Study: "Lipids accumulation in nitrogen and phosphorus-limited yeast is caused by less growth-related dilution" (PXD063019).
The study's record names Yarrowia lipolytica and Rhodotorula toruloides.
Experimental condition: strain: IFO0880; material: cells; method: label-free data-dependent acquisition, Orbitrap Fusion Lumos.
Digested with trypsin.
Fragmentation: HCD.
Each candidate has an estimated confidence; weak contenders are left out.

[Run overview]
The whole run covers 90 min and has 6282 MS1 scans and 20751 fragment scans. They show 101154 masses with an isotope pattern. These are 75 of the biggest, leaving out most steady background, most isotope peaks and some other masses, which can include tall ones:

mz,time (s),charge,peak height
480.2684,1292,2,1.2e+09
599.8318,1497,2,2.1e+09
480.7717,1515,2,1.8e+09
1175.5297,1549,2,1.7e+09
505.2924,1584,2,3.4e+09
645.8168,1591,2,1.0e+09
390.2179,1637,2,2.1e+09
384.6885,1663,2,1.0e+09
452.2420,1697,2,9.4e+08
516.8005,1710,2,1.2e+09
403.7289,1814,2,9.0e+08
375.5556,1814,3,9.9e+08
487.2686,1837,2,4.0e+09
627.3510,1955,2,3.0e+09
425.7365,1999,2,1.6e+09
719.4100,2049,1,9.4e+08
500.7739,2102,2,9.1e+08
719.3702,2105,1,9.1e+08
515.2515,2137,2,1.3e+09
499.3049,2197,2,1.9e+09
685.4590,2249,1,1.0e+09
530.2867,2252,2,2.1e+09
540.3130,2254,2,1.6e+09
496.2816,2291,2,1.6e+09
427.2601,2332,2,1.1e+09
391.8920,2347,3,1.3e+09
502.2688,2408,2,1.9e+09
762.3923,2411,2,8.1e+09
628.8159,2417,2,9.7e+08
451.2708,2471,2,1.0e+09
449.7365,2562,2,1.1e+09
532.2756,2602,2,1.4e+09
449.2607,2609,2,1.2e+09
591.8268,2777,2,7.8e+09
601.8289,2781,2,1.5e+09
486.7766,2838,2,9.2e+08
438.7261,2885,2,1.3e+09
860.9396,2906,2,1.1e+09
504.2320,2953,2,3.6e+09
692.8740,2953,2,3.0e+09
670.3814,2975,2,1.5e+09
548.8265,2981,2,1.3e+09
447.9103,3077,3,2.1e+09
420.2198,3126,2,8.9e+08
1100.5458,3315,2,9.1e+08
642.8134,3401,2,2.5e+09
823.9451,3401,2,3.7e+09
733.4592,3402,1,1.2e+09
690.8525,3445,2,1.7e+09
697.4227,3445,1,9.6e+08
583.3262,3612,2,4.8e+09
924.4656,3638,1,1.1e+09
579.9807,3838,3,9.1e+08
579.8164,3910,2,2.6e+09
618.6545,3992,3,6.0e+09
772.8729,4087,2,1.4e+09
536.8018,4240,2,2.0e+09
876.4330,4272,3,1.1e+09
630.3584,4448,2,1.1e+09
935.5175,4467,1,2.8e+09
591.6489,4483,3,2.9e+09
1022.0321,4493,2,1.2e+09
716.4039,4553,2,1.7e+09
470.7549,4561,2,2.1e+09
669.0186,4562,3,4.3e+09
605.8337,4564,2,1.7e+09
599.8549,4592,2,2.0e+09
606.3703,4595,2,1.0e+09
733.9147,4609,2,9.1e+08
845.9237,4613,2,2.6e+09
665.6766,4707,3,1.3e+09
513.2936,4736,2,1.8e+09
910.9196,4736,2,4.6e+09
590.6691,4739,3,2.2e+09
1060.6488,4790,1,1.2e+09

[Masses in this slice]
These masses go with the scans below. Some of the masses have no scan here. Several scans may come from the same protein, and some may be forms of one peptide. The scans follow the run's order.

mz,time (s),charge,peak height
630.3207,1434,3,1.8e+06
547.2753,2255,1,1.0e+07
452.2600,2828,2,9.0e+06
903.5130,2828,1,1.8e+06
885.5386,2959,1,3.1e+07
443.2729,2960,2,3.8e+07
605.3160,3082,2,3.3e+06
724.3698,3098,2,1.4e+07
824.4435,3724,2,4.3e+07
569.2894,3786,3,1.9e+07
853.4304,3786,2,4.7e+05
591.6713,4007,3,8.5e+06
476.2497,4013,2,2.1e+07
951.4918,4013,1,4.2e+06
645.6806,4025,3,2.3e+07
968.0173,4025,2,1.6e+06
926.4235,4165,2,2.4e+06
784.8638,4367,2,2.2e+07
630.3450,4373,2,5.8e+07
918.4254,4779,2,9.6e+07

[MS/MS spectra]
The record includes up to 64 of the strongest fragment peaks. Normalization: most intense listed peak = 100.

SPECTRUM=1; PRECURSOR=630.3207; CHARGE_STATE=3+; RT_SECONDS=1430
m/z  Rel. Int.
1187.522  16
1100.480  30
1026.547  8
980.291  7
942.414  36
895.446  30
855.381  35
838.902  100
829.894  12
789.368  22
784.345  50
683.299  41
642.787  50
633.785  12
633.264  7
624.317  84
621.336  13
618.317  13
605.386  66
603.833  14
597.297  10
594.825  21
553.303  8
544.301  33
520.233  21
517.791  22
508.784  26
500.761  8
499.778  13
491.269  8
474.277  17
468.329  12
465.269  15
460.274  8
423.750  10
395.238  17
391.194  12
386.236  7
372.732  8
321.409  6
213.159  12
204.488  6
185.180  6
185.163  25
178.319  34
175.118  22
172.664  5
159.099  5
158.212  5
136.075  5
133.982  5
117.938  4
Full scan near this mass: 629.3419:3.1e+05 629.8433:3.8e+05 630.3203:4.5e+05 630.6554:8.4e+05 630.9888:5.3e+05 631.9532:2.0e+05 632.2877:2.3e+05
Best match: VLVRHPSGTSATYETDR [99%]
Protein: methylisocitrate lyase (FGENESH: predicted gene_5.362, A0A0K3CIB4)
Ion assignments:
m/z 136.075: Y immonium
m/z 175.118: y1
m/z 185.163: a2
m/z 213.159: b2
m/z 386.236: b7-H2O^2
m/z 391.194: y3
m/z 395.238: b7^2
m/z 423.750: b8^2
m/z 465.269: b9-H2O^2
m/z 468.329: b4
m/z 474.277: b9^2
m/z 508.784: b10-H2O^2
m/z 517.791: b10^2
m/z 520.233: y4
m/z 544.301: b11-H2O^2
m/z 553.303: b11^2
m/z 594.825: b12-H2O^2
m/z 597.297: y16^3
m/z 603.833: b12^2
m/z 605.386: b5
m/z 624.317: prec-H2O^3
m/z 633.785: y12-H2O^2
m/z 642.787: y12^2
m/z 683.299: y5
m/z 784.345: y6
m/z 789.368: y14^2
m/z 829.894: y15-H2O^2
m/z 838.902: y15^2
m/z 855.381: y7
m/z 895.446: y16^2
m/z 942.414: y8
m/z 1100.480: y10
m/z 1187.522: y11

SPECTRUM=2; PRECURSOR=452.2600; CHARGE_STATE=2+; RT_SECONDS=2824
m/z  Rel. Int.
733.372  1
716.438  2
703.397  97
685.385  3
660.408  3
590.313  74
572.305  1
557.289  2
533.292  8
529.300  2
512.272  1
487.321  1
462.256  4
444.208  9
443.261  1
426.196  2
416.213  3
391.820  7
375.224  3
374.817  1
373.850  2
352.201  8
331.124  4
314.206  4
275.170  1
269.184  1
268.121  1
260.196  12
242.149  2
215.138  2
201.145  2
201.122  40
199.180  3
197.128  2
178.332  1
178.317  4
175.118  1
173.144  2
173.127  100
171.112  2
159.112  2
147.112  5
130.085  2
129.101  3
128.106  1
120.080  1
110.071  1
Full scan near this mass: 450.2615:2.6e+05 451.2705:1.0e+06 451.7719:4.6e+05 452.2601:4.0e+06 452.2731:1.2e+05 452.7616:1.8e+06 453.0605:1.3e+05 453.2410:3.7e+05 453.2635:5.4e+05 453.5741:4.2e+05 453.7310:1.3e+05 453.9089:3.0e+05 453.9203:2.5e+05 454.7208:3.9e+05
Best match: SLLGASDLK [99%]
Protein: methylisocitrate lyase (FGENESH: predicted gene_5.362, A0A0K3CIB4)
Ion assignments:
m/z 129.101: y1-H2O
m/z 130.085: y1-NH3
m/z 147.112: y1
m/z 171.112: int(LG)
m/z 173.127: a2
m/z 201.122: b2
m/z 242.149: int(LGA)
m/z 260.196: y2
m/z 314.206: b3
m/z 331.124: int(GASD)
m/z 352.201: y7^2
m/z 375.224: y3
m/z 443.261: prec-H2O^2
m/z 462.256: y4
m/z 529.300: b6
m/z 533.292: y5
m/z 572.305: y6-H2O
m/z 590.313: y6
m/z 685.385: y7-H2O
m/z 703.397: y7

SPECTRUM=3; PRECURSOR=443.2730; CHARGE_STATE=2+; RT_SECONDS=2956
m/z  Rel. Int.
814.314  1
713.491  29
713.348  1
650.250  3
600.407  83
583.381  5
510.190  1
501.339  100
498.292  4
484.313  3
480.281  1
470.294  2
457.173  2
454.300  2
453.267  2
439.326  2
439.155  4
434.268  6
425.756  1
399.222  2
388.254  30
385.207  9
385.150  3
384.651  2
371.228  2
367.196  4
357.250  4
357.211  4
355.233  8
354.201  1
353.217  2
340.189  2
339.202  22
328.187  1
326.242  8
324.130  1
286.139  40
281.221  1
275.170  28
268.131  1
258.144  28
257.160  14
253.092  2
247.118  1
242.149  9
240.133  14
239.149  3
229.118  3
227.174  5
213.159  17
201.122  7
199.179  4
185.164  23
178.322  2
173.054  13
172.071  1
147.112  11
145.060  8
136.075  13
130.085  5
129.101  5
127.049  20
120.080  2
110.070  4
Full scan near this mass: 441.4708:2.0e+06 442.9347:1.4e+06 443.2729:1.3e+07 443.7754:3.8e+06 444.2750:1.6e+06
Best match: GDLVLIQK [99%]
Protein: methylisocitrate lyase (FGENESH: predicted gene_5.362, A0A0K3CIB4)
Ion assignments:
m/z 129.101: y1-H2O
m/z 130.085: y1-NH3
m/z 145.060: a2
m/z 147.112: y1
m/z 173.054: b2
m/z 185.164: int(LV-CO)
m/z 199.179: int(LI-CO)
m/z 201.122: int(DL-CO)
m/z 213.159: int(LV)
m/z 227.174: int(LI)
m/z 229.118: int(DL)
m/z 242.149: int(IQ)
m/z 257.160: y2-H2O
m/z 258.144: a3
m/z 268.131: b3-H2O
m/z 275.170: y2
m/z 286.139: b3
m/z 326.242: int(LVL)
m/z 328.187: int(DLV)
m/z 355.233: int(LIQ)
m/z 357.211: a4
m/z 357.250: y6^2
m/z 367.196: b4-H2O
m/z 371.228: y3-NH3
m/z 385.207: b4
m/z 388.254: y3
m/z 434.268: prec-H2O^2
m/z 439.326: int(LVLI)
m/z 454.300: int(VLIQ)
m/z 470.294: a5
m/z 480.281: b5-H2O
m/z 484.313: y4-NH3
m/z 498.292: b5
m/z 501.339: y4
m/z 583.381: y5-NH3
m/z 600.407: y5
m/z 713.491: y6

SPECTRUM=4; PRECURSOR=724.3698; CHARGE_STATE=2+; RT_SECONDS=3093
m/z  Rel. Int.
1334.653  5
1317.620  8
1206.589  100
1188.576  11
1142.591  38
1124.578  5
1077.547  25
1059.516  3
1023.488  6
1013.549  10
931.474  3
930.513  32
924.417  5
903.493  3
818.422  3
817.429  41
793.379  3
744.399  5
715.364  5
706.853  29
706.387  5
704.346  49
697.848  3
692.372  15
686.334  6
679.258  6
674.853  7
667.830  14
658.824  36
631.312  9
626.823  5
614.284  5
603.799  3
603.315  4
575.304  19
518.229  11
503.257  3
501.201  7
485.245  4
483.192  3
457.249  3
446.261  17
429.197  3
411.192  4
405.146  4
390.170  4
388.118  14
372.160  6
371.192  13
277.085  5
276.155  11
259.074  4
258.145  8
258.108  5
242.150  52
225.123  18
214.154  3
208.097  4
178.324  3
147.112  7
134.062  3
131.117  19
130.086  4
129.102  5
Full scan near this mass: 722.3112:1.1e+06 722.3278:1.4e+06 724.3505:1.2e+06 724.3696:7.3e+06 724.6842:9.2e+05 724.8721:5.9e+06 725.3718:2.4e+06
Best match: IQEM[Oxidation]LIEEGIEK [99%]
Protein: Rab escort protein (Rt10032_c01g0597, A0A511K8C8)
Ion assignments:
m/z 129.102: y1-H2O
m/z 130.086: y1-NH3
m/z 147.112: y1
m/z 214.154: a2
m/z 225.123: b2-NH3
m/z 242.150: b2
m/z 258.108: int(QE)
m/z 258.145: y2-H2O
m/z 259.074: int(EM[Oxidation]-H2O)
m/z 276.155: y2
m/z 277.085: int(EM[Oxidation])
m/z 371.192: b3
m/z 372.160: int(EM[Oxidation]L-H2O)
m/z 390.170: int(EM[Oxidation]L)
m/z 405.146: int(QEM[Oxidation])
m/z 429.197: int(IEEG)
m/z 446.261: y4
m/z 457.249: y8-NH3^2
m/z 501.201: b4-NH3
m/z 503.257: int(EM[Oxidation]LI)
m/z 518.229: b4
m/z 575.304: y5
m/z 603.315: a5
m/z 603.799: y10^2
m/z 614.284: b5-NH3
m/z 631.312: b5
m/z 658.824: y11-H2O^2
m/z 667.830: y11^2
m/z 686.334: y6-H2O
m/z 692.372: prec-CH4SO^2
m/z 704.346: y6
m/z 715.364: prec-H2O^2
m/z 744.399: b6
m/z 817.429: y7
m/z 930.513: y8
m/z 1013.549: y9-CH4SO
m/z 1077.547: y9
m/z 1142.591: y10-CH4SO
m/z 1188.576: y10-H2O
m/z 1206.589: y10
m/z 1317.620: y11-NH3
m/z 1334.653: y11

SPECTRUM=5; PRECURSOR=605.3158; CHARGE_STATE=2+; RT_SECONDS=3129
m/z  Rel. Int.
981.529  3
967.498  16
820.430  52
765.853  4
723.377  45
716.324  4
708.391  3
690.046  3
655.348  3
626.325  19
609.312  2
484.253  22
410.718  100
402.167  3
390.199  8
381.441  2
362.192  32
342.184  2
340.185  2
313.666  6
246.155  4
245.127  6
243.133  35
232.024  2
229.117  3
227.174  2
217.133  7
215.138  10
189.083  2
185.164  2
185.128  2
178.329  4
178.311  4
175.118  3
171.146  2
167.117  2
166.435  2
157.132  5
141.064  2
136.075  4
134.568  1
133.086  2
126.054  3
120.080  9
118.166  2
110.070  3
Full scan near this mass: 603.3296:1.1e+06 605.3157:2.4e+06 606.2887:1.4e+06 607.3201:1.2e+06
Best match: IEFPPPGPEAR [99%]
Protein: 26S proteasome regulatory subunit 8 homolog (FGENESH: predicted gene_3.392, A0A0K3CC06)
Ion assignments:
m/z 120.080: F immonium
m/z 175.118: y1
m/z 215.138: a2
m/z 217.133: int(FP-CO)
m/z 243.133: b2
m/z 245.127: int(FP)
m/z 246.155: y2
m/z 313.666: y6^2
m/z 362.192: y7^2
m/z 390.199: b3
m/z 410.718: y8^2
m/z 484.253: y9^2
m/z 626.325: y6
m/z 723.377: y7
m/z 820.430: y8
m/z 967.498: y9

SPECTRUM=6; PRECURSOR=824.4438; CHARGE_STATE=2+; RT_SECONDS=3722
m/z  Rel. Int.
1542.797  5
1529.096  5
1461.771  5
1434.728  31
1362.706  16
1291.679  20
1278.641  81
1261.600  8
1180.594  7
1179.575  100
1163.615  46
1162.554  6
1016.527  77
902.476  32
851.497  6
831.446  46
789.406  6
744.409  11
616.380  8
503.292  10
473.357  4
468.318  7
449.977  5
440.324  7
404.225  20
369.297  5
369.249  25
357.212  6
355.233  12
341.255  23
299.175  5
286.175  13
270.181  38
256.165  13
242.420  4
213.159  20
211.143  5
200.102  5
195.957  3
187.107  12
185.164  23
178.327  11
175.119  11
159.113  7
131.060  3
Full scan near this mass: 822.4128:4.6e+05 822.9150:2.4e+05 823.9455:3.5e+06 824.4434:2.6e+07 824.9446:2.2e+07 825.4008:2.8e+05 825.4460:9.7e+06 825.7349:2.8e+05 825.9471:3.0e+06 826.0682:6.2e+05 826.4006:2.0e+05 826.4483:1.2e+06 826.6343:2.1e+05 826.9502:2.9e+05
Best match: SVVAQFNASQLVTQR [99%]
Protein: Prohibitin (AAT19DRAFT_9801, A0A2T0A100)
Ion assignments:
m/z 159.113: a2
m/z 175.119: y1
m/z 187.107: b2
m/z 286.175: b3
m/z 357.212: b4
m/z 404.225: y3
m/z 503.292: y4
m/z 616.380: y5
m/z 1163.615: y10
m/z 1291.679: y11
m/z 1362.706: y12
m/z 1461.771: y13
Probable co-eluting peptide: IVGVVYNASNNELVR, 2+, precursor 823.94. Ions: b2 213.159, b3 270.181, b4 369.249, b5 468.318, y10 1179.575, y11 1278.641, y13 1434.728

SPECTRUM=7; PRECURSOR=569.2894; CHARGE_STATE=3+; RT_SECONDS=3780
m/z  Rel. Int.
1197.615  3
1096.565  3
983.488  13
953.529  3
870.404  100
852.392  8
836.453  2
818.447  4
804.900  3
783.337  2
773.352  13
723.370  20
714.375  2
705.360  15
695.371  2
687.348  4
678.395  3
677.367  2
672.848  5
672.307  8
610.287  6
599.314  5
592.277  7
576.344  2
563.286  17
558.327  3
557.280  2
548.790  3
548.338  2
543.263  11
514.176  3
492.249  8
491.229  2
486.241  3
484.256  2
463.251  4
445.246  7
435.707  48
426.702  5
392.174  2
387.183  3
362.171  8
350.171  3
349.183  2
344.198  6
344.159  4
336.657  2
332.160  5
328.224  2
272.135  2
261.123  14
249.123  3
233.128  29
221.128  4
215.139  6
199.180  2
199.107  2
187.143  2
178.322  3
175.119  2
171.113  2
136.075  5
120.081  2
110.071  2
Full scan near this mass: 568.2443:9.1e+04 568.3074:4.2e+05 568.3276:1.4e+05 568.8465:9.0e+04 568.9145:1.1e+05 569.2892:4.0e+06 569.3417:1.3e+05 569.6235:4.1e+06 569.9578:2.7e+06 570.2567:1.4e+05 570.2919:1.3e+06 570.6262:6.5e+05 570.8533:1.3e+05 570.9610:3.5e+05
Best match: PYTFTLLPTEGHSSR [99%]
Protein: BY PROTMAP: gi|647397055|emb|CDR39823.1| RHTO0S04e10198g1_1 [Rhodosporidium toruloides] (FGENESH: predicted gene_1.416, A0A0K3C7T5)
Ion assignments:
m/z 110.071: H immonium
m/z 120.081: F immonium
m/z 136.075: Y immonium
m/z 171.113: int(PT-CO)
m/z 175.119: y1
m/z 187.143: int(TL-CO)
m/z 199.107: int(PT)
m/z 215.139: int(TL)
m/z 221.128: int(TF-CO)
m/z 233.128: a2
m/z 249.123: int(TF)
m/z 261.123: b2
m/z 272.135: y5^2
m/z 328.224: int(TLL)
m/z 332.160: int(TFT-H2O)
m/z 336.657: y6^2
m/z 344.159: b3-H2O
m/z 349.183: y3
m/z 350.171: int(TFT)
m/z 362.171: b3
m/z 387.183: y7^2
m/z 426.702: y8-H2O^2
m/z 435.707: y8^2
m/z 463.251: int(TFTL)
m/z 486.241: y4
m/z 491.229: b4-H2O
m/z 492.249: y9^2
m/z 543.263: y5
m/z 548.790: y10^2
m/z 563.286: prec-H2O^3
m/z 592.277: b5-H2O
m/z 599.314: y11^2
m/z 610.287: b5
m/z 672.307: y6
m/z 672.848: y12^2
m/z 695.371: a6
m/z 705.360: b6-H2O
m/z 723.370: b6
m/z 773.352: y7
m/z 804.900: y14^2
m/z 818.447: b7-H2O
m/z 836.453: b7
m/z 852.392: y8-H2O
m/z 870.404: y8
m/z 983.488: y9
m/z 1096.565: y10
m/z 1197.615: y11

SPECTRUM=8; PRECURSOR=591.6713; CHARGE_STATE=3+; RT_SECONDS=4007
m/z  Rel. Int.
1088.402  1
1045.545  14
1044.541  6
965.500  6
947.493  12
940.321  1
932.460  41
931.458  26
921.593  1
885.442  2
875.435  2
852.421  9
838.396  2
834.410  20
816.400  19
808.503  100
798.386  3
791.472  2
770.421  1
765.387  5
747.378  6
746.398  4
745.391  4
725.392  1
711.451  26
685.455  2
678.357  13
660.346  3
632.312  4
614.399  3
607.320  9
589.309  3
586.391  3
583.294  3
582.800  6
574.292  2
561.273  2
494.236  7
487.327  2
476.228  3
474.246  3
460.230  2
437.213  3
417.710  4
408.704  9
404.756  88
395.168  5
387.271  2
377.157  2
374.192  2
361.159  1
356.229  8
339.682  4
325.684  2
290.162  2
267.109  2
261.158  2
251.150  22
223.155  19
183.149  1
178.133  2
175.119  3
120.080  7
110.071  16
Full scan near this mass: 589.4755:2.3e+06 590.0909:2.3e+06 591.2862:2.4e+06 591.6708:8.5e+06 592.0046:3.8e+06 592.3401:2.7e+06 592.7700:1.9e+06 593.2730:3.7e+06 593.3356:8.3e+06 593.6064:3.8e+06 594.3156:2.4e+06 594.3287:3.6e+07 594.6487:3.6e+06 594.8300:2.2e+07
Best match: EHQVLASSLPPNILVR [99%]
Protein: methylisocitrate lyase (FGENESH: predicted gene_5.362, A0A0K3CIB4)
Ion assignments:
m/z 110.071: H immonium
m/z 175.119: y1
m/z 267.109: b2
m/z 339.682: b6^2
m/z 356.229: y6^2
m/z 374.192: b7-H2O^2
m/z 377.157: b3-H2O
m/z 387.271: y3
m/z 395.168: b3
m/z 404.756: y7^2
m/z 417.710: b8-H2O^2
m/z 474.246: b9-H2O^2
m/z 476.228: b4-H2O
m/z 494.236: b4
m/z 589.309: b5-H2O
m/z 607.320: b5
m/z 614.399: y5
m/z 660.346: b6-H2O
m/z 678.357: b6
m/z 711.451: y6
m/z 747.378: b7-H2O
m/z 765.387: b7
m/z 791.472: y7-NH3
m/z 808.503: y7
m/z 834.410: b8-H2O
m/z 852.421: b8
m/z 921.593: y8
m/z 947.493: b9-H2O
m/z 965.500: b9
m/z 1044.541: b10-H2O

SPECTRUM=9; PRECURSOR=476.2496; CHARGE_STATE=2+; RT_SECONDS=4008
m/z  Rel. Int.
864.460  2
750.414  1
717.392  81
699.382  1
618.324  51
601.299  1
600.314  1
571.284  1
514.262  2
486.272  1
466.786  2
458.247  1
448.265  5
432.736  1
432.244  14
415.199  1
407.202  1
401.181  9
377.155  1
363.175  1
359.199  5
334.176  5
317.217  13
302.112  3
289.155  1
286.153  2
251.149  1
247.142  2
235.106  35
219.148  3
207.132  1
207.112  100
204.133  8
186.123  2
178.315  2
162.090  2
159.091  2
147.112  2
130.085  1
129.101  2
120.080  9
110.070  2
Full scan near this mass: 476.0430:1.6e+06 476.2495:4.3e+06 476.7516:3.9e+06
Best match: SFVWDLGK [99%]
Protein: methylisocitrate lyase (FGENESH: predicted gene_5.362, A0A0K3CIB4)
Ion assignments:
m/z 120.080: F immonium
m/z 129.101: y1-H2O
m/z 130.085: y1-NH3
m/z 147.112: y1
m/z 159.091: W immonium
m/z 186.123: y2-H2O
m/z 204.133: y2
m/z 207.112: a2
m/z 219.148: int(FV-CO)
m/z 235.106: b2
m/z 247.142: int(FV)
m/z 286.153: int(VW)
m/z 302.112: int(WD)
m/z 317.217: y3
m/z 334.176: b3
m/z 359.199: y6^2
m/z 401.181: int(VWD)
m/z 415.199: int(WDL)
m/z 432.244: y4
m/z 432.736: y7^2
m/z 514.262: int(VWDL)
m/z 600.314: y5-H2O
m/z 601.299: y5-NH3
m/z 618.324: y5
m/z 699.382: y6-H2O
m/z 717.392: y6
m/z 864.460: y7

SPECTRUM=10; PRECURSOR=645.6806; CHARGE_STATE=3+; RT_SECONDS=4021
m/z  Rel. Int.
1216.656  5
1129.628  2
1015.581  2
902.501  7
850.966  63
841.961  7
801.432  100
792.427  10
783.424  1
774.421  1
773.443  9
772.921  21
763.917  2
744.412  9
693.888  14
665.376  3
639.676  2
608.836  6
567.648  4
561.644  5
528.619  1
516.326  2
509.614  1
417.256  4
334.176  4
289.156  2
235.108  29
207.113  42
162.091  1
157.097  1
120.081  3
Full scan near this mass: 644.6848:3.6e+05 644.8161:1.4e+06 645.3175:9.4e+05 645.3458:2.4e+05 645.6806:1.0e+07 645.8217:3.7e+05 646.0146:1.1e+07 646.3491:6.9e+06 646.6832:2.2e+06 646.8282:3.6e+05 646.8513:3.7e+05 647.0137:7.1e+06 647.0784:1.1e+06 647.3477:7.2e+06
Best match: SFVGGTGLSNIEGSLVGGRK [99%]
Protein: BY PROTMAP: gi|472587229|gb|EMS24728.1| regulator of G protein signaling [Rhodosporidium toruloides NP11] gi|647401153|emb|CDR47189.1| RHTO0S14e00474g1_1 [Rhodosporidium toruloides] (FGENESH: predicted gene_2.520, A0A0K3CAC6)
Ion assignments:
m/z 120.081: F immonium
m/z 157.097: int(VG)
m/z 207.113: a2
m/z 235.108: b2
m/z 334.176: b3
m/z 417.256: y4
m/z 516.326: y5
m/z 567.648: y18^3
m/z 608.836: y12^2
m/z 639.676: prec-H2O^3
m/z 665.376: y13^2
m/z 693.888: y14^2
m/z 744.412: y15^2
m/z 763.917: y16-H2O^2
m/z 772.921: y16^2
m/z 792.427: y17-H2O^2
m/z 801.432: y17^2
m/z 841.961: y18-H2O^2
m/z 850.966: y18^2
m/z 902.501: y9
m/z 1015.581: y10
m/z 1129.628: y11
m/z 1216.656: y12

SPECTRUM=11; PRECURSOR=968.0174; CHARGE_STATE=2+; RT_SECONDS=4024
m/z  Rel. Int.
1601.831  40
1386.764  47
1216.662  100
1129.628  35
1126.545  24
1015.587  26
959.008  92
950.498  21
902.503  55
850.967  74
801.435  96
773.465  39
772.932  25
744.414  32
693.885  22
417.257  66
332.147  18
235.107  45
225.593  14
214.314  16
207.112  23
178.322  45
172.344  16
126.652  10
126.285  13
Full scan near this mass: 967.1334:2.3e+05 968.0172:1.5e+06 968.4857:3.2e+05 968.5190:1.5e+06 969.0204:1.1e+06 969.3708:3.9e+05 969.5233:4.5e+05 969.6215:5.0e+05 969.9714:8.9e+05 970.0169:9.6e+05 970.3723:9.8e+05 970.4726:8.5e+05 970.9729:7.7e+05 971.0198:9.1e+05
Same neutral mass as scan 10, in a different charge state and at about the same time. The peaks in common include that scan's y10, y11, y12, y14^2, y15^2, y16^2, y17^2 and y18^2.
Best match: SFVGGTGLSNIEGSLVGGRK [99%]
Protein: BY PROTMAP: gi|472587229|gb|EMS24728.1| regulator of G protein signaling [Rhodosporidium toruloides NP11] gi|647401153|emb|CDR47189.1| RHTO0S14e00474g1_1 [Rhodosporidium toruloides] (FGENESH: predicted gene_2.520, A0A0K3CAC6)
Ion assignments:
m/z 207.112: a2
m/z 235.107: b2
m/z 417.257: y4
m/z 693.885: y14^2
m/z 744.414: y15^2
m/z 772.932: y16^2
m/z 773.465: y8
m/z 801.435: y17^2
m/z 850.967: y18^2
m/z 902.503: y9
m/z 959.008: prec-H2O^2
m/z 1015.587: y10
m/z 1129.628: y11
m/z 1216.662: y12
m/z 1386.764: y14

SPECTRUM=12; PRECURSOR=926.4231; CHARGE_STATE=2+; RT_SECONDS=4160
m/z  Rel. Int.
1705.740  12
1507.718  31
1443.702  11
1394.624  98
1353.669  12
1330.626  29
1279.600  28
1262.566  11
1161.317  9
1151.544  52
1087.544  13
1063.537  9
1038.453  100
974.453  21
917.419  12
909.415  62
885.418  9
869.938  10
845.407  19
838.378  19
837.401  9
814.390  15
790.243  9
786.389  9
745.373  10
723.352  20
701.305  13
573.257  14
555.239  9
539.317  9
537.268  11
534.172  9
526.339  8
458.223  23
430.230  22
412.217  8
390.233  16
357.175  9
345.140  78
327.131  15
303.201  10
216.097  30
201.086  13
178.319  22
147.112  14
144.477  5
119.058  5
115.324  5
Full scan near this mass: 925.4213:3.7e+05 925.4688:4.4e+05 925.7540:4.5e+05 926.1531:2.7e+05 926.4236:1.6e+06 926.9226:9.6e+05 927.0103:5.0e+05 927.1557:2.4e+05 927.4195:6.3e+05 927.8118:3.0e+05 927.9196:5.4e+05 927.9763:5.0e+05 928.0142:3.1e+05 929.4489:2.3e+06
Best match: SGAEIDQLEADWM[Oxidation]SGVK [99%]
Protein: methylisocitrate lyase (FGENESH: predicted gene_5.362, A0A0K3CIB4)
Ion assignments:
m/z 147.112: y1
m/z 201.086: int(AE)
m/z 216.097: b3
m/z 303.201: y3
m/z 327.131: b4-H2O
m/z 345.140: b4
m/z 357.175: int(IDQ)
m/z 390.233: y4
m/z 430.230: a5
m/z 458.223: b5
m/z 537.268: y5
m/z 555.239: b6-H2O
m/z 573.257: b6
m/z 701.305: b7
m/z 723.352: y6
m/z 814.390: b8
m/z 838.378: y7
m/z 845.407: y15-H2O^2
m/z 909.415: y8
m/z 917.419: prec-H2O^2
m/z 974.453: y9-CH4SO
m/z 1038.453: y9
m/z 1087.544: y10-CH4SO
m/z 1151.544: y10
m/z 1262.566: y11-NH3
m/z 1279.600: y11
m/z 1330.626: y12-CH4SO
m/z 1394.624: y12
m/z 1443.702: y13-CH4SO
m/z 1507.718: y13
m/z 1705.740: b16

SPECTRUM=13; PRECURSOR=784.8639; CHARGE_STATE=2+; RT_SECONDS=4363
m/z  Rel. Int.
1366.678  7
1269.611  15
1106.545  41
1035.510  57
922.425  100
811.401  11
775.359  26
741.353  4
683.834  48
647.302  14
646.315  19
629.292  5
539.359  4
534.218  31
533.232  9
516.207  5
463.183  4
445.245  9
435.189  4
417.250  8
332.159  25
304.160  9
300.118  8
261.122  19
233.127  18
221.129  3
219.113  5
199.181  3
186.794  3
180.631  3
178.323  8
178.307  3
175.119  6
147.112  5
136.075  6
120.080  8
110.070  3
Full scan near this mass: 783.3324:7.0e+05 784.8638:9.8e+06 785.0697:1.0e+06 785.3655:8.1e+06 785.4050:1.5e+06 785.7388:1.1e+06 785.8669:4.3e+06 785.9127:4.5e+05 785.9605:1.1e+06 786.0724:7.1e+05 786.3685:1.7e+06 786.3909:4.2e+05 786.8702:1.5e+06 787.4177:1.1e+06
Best match: SDPYAIFELNDER [99%]
Protein: BY PROTMAP: gi|647397055|emb|CDR39823.1| RHTO0S04e10198g1_1 [Rhodosporidium toruloides] (FGENESH: predicted gene_1.416, A0A0K3C7T5)
Ion assignments:
m/z 120.080: F immonium
m/z 136.075: Y immonium
m/z 175.119: y1
m/z 233.127: int(PY-CO)
m/z 261.122: int(PY)
m/z 300.118: b3
m/z 304.160: y2
m/z 332.159: int(PYA)
m/z 435.189: a4
m/z 445.245: int(PYAI)
m/z 463.183: b4
m/z 516.207: b5-H2O
m/z 533.232: y4
m/z 534.218: b5
m/z 629.292: b6-H2O
m/z 646.315: y5
m/z 647.302: b6
m/z 683.834: y11^2
m/z 741.353: y12^2
m/z 775.359: y6
m/z 922.425: y7
m/z 1035.510: y8
m/z 1106.545: y9
m/z 1269.611: y10
m/z 1366.678: y11

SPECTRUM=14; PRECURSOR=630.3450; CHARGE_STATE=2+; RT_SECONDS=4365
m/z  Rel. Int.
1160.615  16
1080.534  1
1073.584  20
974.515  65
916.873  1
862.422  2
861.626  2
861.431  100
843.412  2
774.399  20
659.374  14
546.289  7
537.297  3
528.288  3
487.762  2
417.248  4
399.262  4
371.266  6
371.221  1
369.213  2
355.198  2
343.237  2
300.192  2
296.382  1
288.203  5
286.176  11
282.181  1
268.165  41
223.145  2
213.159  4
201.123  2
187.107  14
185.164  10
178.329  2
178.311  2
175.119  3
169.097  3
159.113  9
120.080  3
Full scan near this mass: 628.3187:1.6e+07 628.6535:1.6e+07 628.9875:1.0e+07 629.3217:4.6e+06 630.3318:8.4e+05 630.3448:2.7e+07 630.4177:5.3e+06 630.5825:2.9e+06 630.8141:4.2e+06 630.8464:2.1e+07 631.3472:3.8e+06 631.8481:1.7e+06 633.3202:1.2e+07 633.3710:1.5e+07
Best match: VSVISDLEELR [99%]
Protein: RHTO0S09e01882g1_1 (RHTO0S_09e01882g, A0A061B375)
Ion assignments:
m/z 159.113: a2
m/z 169.097: b2-H2O
m/z 175.119: y1
m/z 185.164: int(VI-CO)
m/z 187.107: b2
m/z 201.123: int(IS)
m/z 213.159: int(VI)
m/z 268.165: b3-H2O
m/z 282.181: int(SVI-H2O)
m/z 286.176: b3
m/z 288.203: y2
m/z 300.192: int(SVI)
m/z 371.266: a4
m/z 399.262: b4
m/z 417.248: y3
m/z 487.762: y8^2
m/z 528.288: y9-H2O^2
m/z 537.297: y9^2
m/z 546.289: y4
m/z 659.374: y5
m/z 774.399: y6
m/z 861.431: y7
m/z 974.515: y8
m/z 1073.584: y9
m/z 1160.615: y10

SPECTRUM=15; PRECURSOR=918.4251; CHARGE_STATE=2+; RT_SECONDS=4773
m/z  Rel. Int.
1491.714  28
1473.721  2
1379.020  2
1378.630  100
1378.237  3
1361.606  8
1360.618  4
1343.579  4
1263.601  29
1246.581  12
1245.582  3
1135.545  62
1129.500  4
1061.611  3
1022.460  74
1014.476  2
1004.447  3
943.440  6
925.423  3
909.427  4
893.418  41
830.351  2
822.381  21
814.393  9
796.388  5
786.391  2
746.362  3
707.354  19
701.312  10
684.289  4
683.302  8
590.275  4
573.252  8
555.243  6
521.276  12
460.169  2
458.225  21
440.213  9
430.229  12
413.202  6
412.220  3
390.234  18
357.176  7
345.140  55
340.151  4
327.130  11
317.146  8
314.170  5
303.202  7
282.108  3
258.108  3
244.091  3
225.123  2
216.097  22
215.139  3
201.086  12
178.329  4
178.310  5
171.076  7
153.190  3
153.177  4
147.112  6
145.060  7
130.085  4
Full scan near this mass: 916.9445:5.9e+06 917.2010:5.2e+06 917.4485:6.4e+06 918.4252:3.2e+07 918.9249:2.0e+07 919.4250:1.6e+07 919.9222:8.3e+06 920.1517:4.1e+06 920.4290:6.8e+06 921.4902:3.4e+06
Compared with scan 12, this peptide measures about 16.00 Da lighter. The peaks in common include that scan's b4, b5, b6, b7, b8, y1, y3 and y4. Moved by the same mass: that scan's y5 to 521.276, y6 to 707.354, y7 to 822.381, y8 to 893.418, y9 to 1022.460.
Best match: SGAEIDQLEADWMSGVK [99%]
Protein: methylisocitrate lyase (FGENESH: predicted gene_5.362, A0A0K3CIB4)
Ion assignments:
m/z 130.085: y1-NH3
m/z 145.060: b2
m/z 147.112: y1
m/z 201.086: int(AE)
m/z 216.097: b3
m/z 244.091: int(DQ)
m/z 258.108: int(GAE)
m/z 303.202: y3
m/z 314.170: int(AEI)
m/z 317.146: a4
m/z 327.130: b4-H2O
m/z 345.140: b4
m/z 357.176: int(IDQ)
m/z 390.234: y4
m/z 430.229: a5
m/z 440.213: b5-H2O
m/z 458.225: b5
m/z 521.276: y5
m/z 555.243: b6-H2O
m/z 573.252: b6
m/z 683.302: b7-H2O
m/z 684.289: b7-NH3
m/z 701.312: b7
m/z 707.354: y6
m/z 746.362: y13^2
m/z 796.388: b8-H2O
m/z 814.393: b8
m/z 822.381: y7
m/z 893.418: y8
m/z 909.427: prec-H2O^2
m/z 925.423: b9-H2O
m/z 943.440: b9
m/z 1004.447: y9-H2O
m/z 1014.476: b10
m/z 1022.460: y9
m/z 1129.500: b11
m/z 1135.545: y10
m/z 1245.582: y11-H2O
m/z 1246.581: y11-NH3
m/z 1263.601: y11
m/z 1360.618: y12-H2O
m/z 1361.606: y12-NH3
m/z 1378.630: y12
m/z 1491.714: y13

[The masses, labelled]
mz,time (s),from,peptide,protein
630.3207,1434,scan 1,VLVRHPSGTSATYETDR,methylisocitrate lyase (A0A0K3CIB4)
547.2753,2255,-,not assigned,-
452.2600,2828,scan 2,SLLGASDLK,methylisocitrate lyase (A0A0K3CIB4)
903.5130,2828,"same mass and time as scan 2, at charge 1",SLLGASDLK,methylisocitrate lyase (A0A0K3CIB4)
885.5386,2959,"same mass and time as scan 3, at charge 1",GDLVLIQK,methylisocitrate lyase (A0A0K3CIB4)
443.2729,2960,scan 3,GDLVLIQK,methylisocitrate lyase (A0A0K3CIB4)
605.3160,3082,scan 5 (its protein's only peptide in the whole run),IEFPPPGPEAR,26S proteasome regulatory subunit 8 homolog (A0A0K3CC06) (rests on one peptide)
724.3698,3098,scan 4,IQEM[Oxidation]LIEEGIEK,Rab escort protein (A0A511K8C8)
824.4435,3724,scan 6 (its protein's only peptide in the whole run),SVVAQFNASQLVTQR,Prohibitin (A0A2T0A100) (rests on one peptide)
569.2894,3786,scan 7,PYTFTLLPTEGHSSR,BY PROTMAP: gi|647397055|emb|CDR39823.1| RHTO0S04e10198g1_1 [Rhodosporidium toruloides] (A0A0K3C7T5)
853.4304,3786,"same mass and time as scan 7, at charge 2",PYTFTLLPTEGHSSR,BY PROTMAP: gi|647397055|emb|CDR39823.1| RHTO0S04e10198g1_1 [Rhodosporidium toruloides] (A0A0K3C7T5)
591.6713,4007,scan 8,EHQVLASSLPPNILVR,methylisocitrate lyase (A0A0K3CIB4)
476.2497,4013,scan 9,SFVWDLGK,methylisocitrate lyase (A0A0K3CIB4)
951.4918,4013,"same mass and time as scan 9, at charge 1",SFVWDLGK,methylisocitrate lyase (A0A0K3CIB4)
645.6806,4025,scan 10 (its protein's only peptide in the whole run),SFVGGTGLSNIEGSLVGGRK,BY PROTMAP: gi|472587229|gb|EMS24728.1| regulator of G protein signaling [Rhodosporidium toruloides NP11] gi|647401153|emb|CDR47189.1| RHTO0S14e00474g1_1 [Rhodosporidium toruloides] (A0A0K3CAC6) (rests on one peptide)
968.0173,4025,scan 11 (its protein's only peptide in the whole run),SFVGGTGLSNIEGSLVGGRK,BY PROTMAP: gi|472587229|gb|EMS24728.1| regulator of G protein signaling [Rhodosporidium toruloides NP11] gi|647401153|emb|CDR47189.1| RHTO0S14e00474g1_1 [Rhodosporidium toruloides] (A0A0K3CAC6) (rests on one peptide)
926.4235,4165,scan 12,SGAEIDQLEADWM[Oxidation]SGVK,methylisocitrate lyase (A0A0K3CIB4)
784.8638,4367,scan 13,SDPYAIFELNDER,BY PROTMAP: gi|647397055|emb|CDR39823.1| RHTO0S04e10198g1_1 [Rhodosporidium toruloides] (A0A0K3C7T5)
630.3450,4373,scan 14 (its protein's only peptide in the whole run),VSVISDLEELR,RHTO0S09e01882g1_1 (A0A061B375) (rests on one peptide)
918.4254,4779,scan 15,SGAEIDQLEADWMSGVK,methylisocitrate lyase (A0A0K3CIB4)

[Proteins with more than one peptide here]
- Scans 1, 2, 3, 8, 9, 12 and 15: 6 peptides of methylisocitrate lyase (FGENESH: predicted gene_5.362, A0A0K3CIB4). These scans cover residues 206-214, 411-418, 495-511, 674-689, 1229-1245 and 1386-1393 of its 1481 residues.
- Scans 7 and 13: 2 peptides of BY PROTMAP: gi|647397055|emb|CDR39823.1| RHTO0S04e10198g1_1 [Rhodosporidium toruloides] (FGENESH: predicted gene_1.416, A0A0K3C7T5). These scans cover residues 1071-1085 and 1132-1144 of its 1553 residues.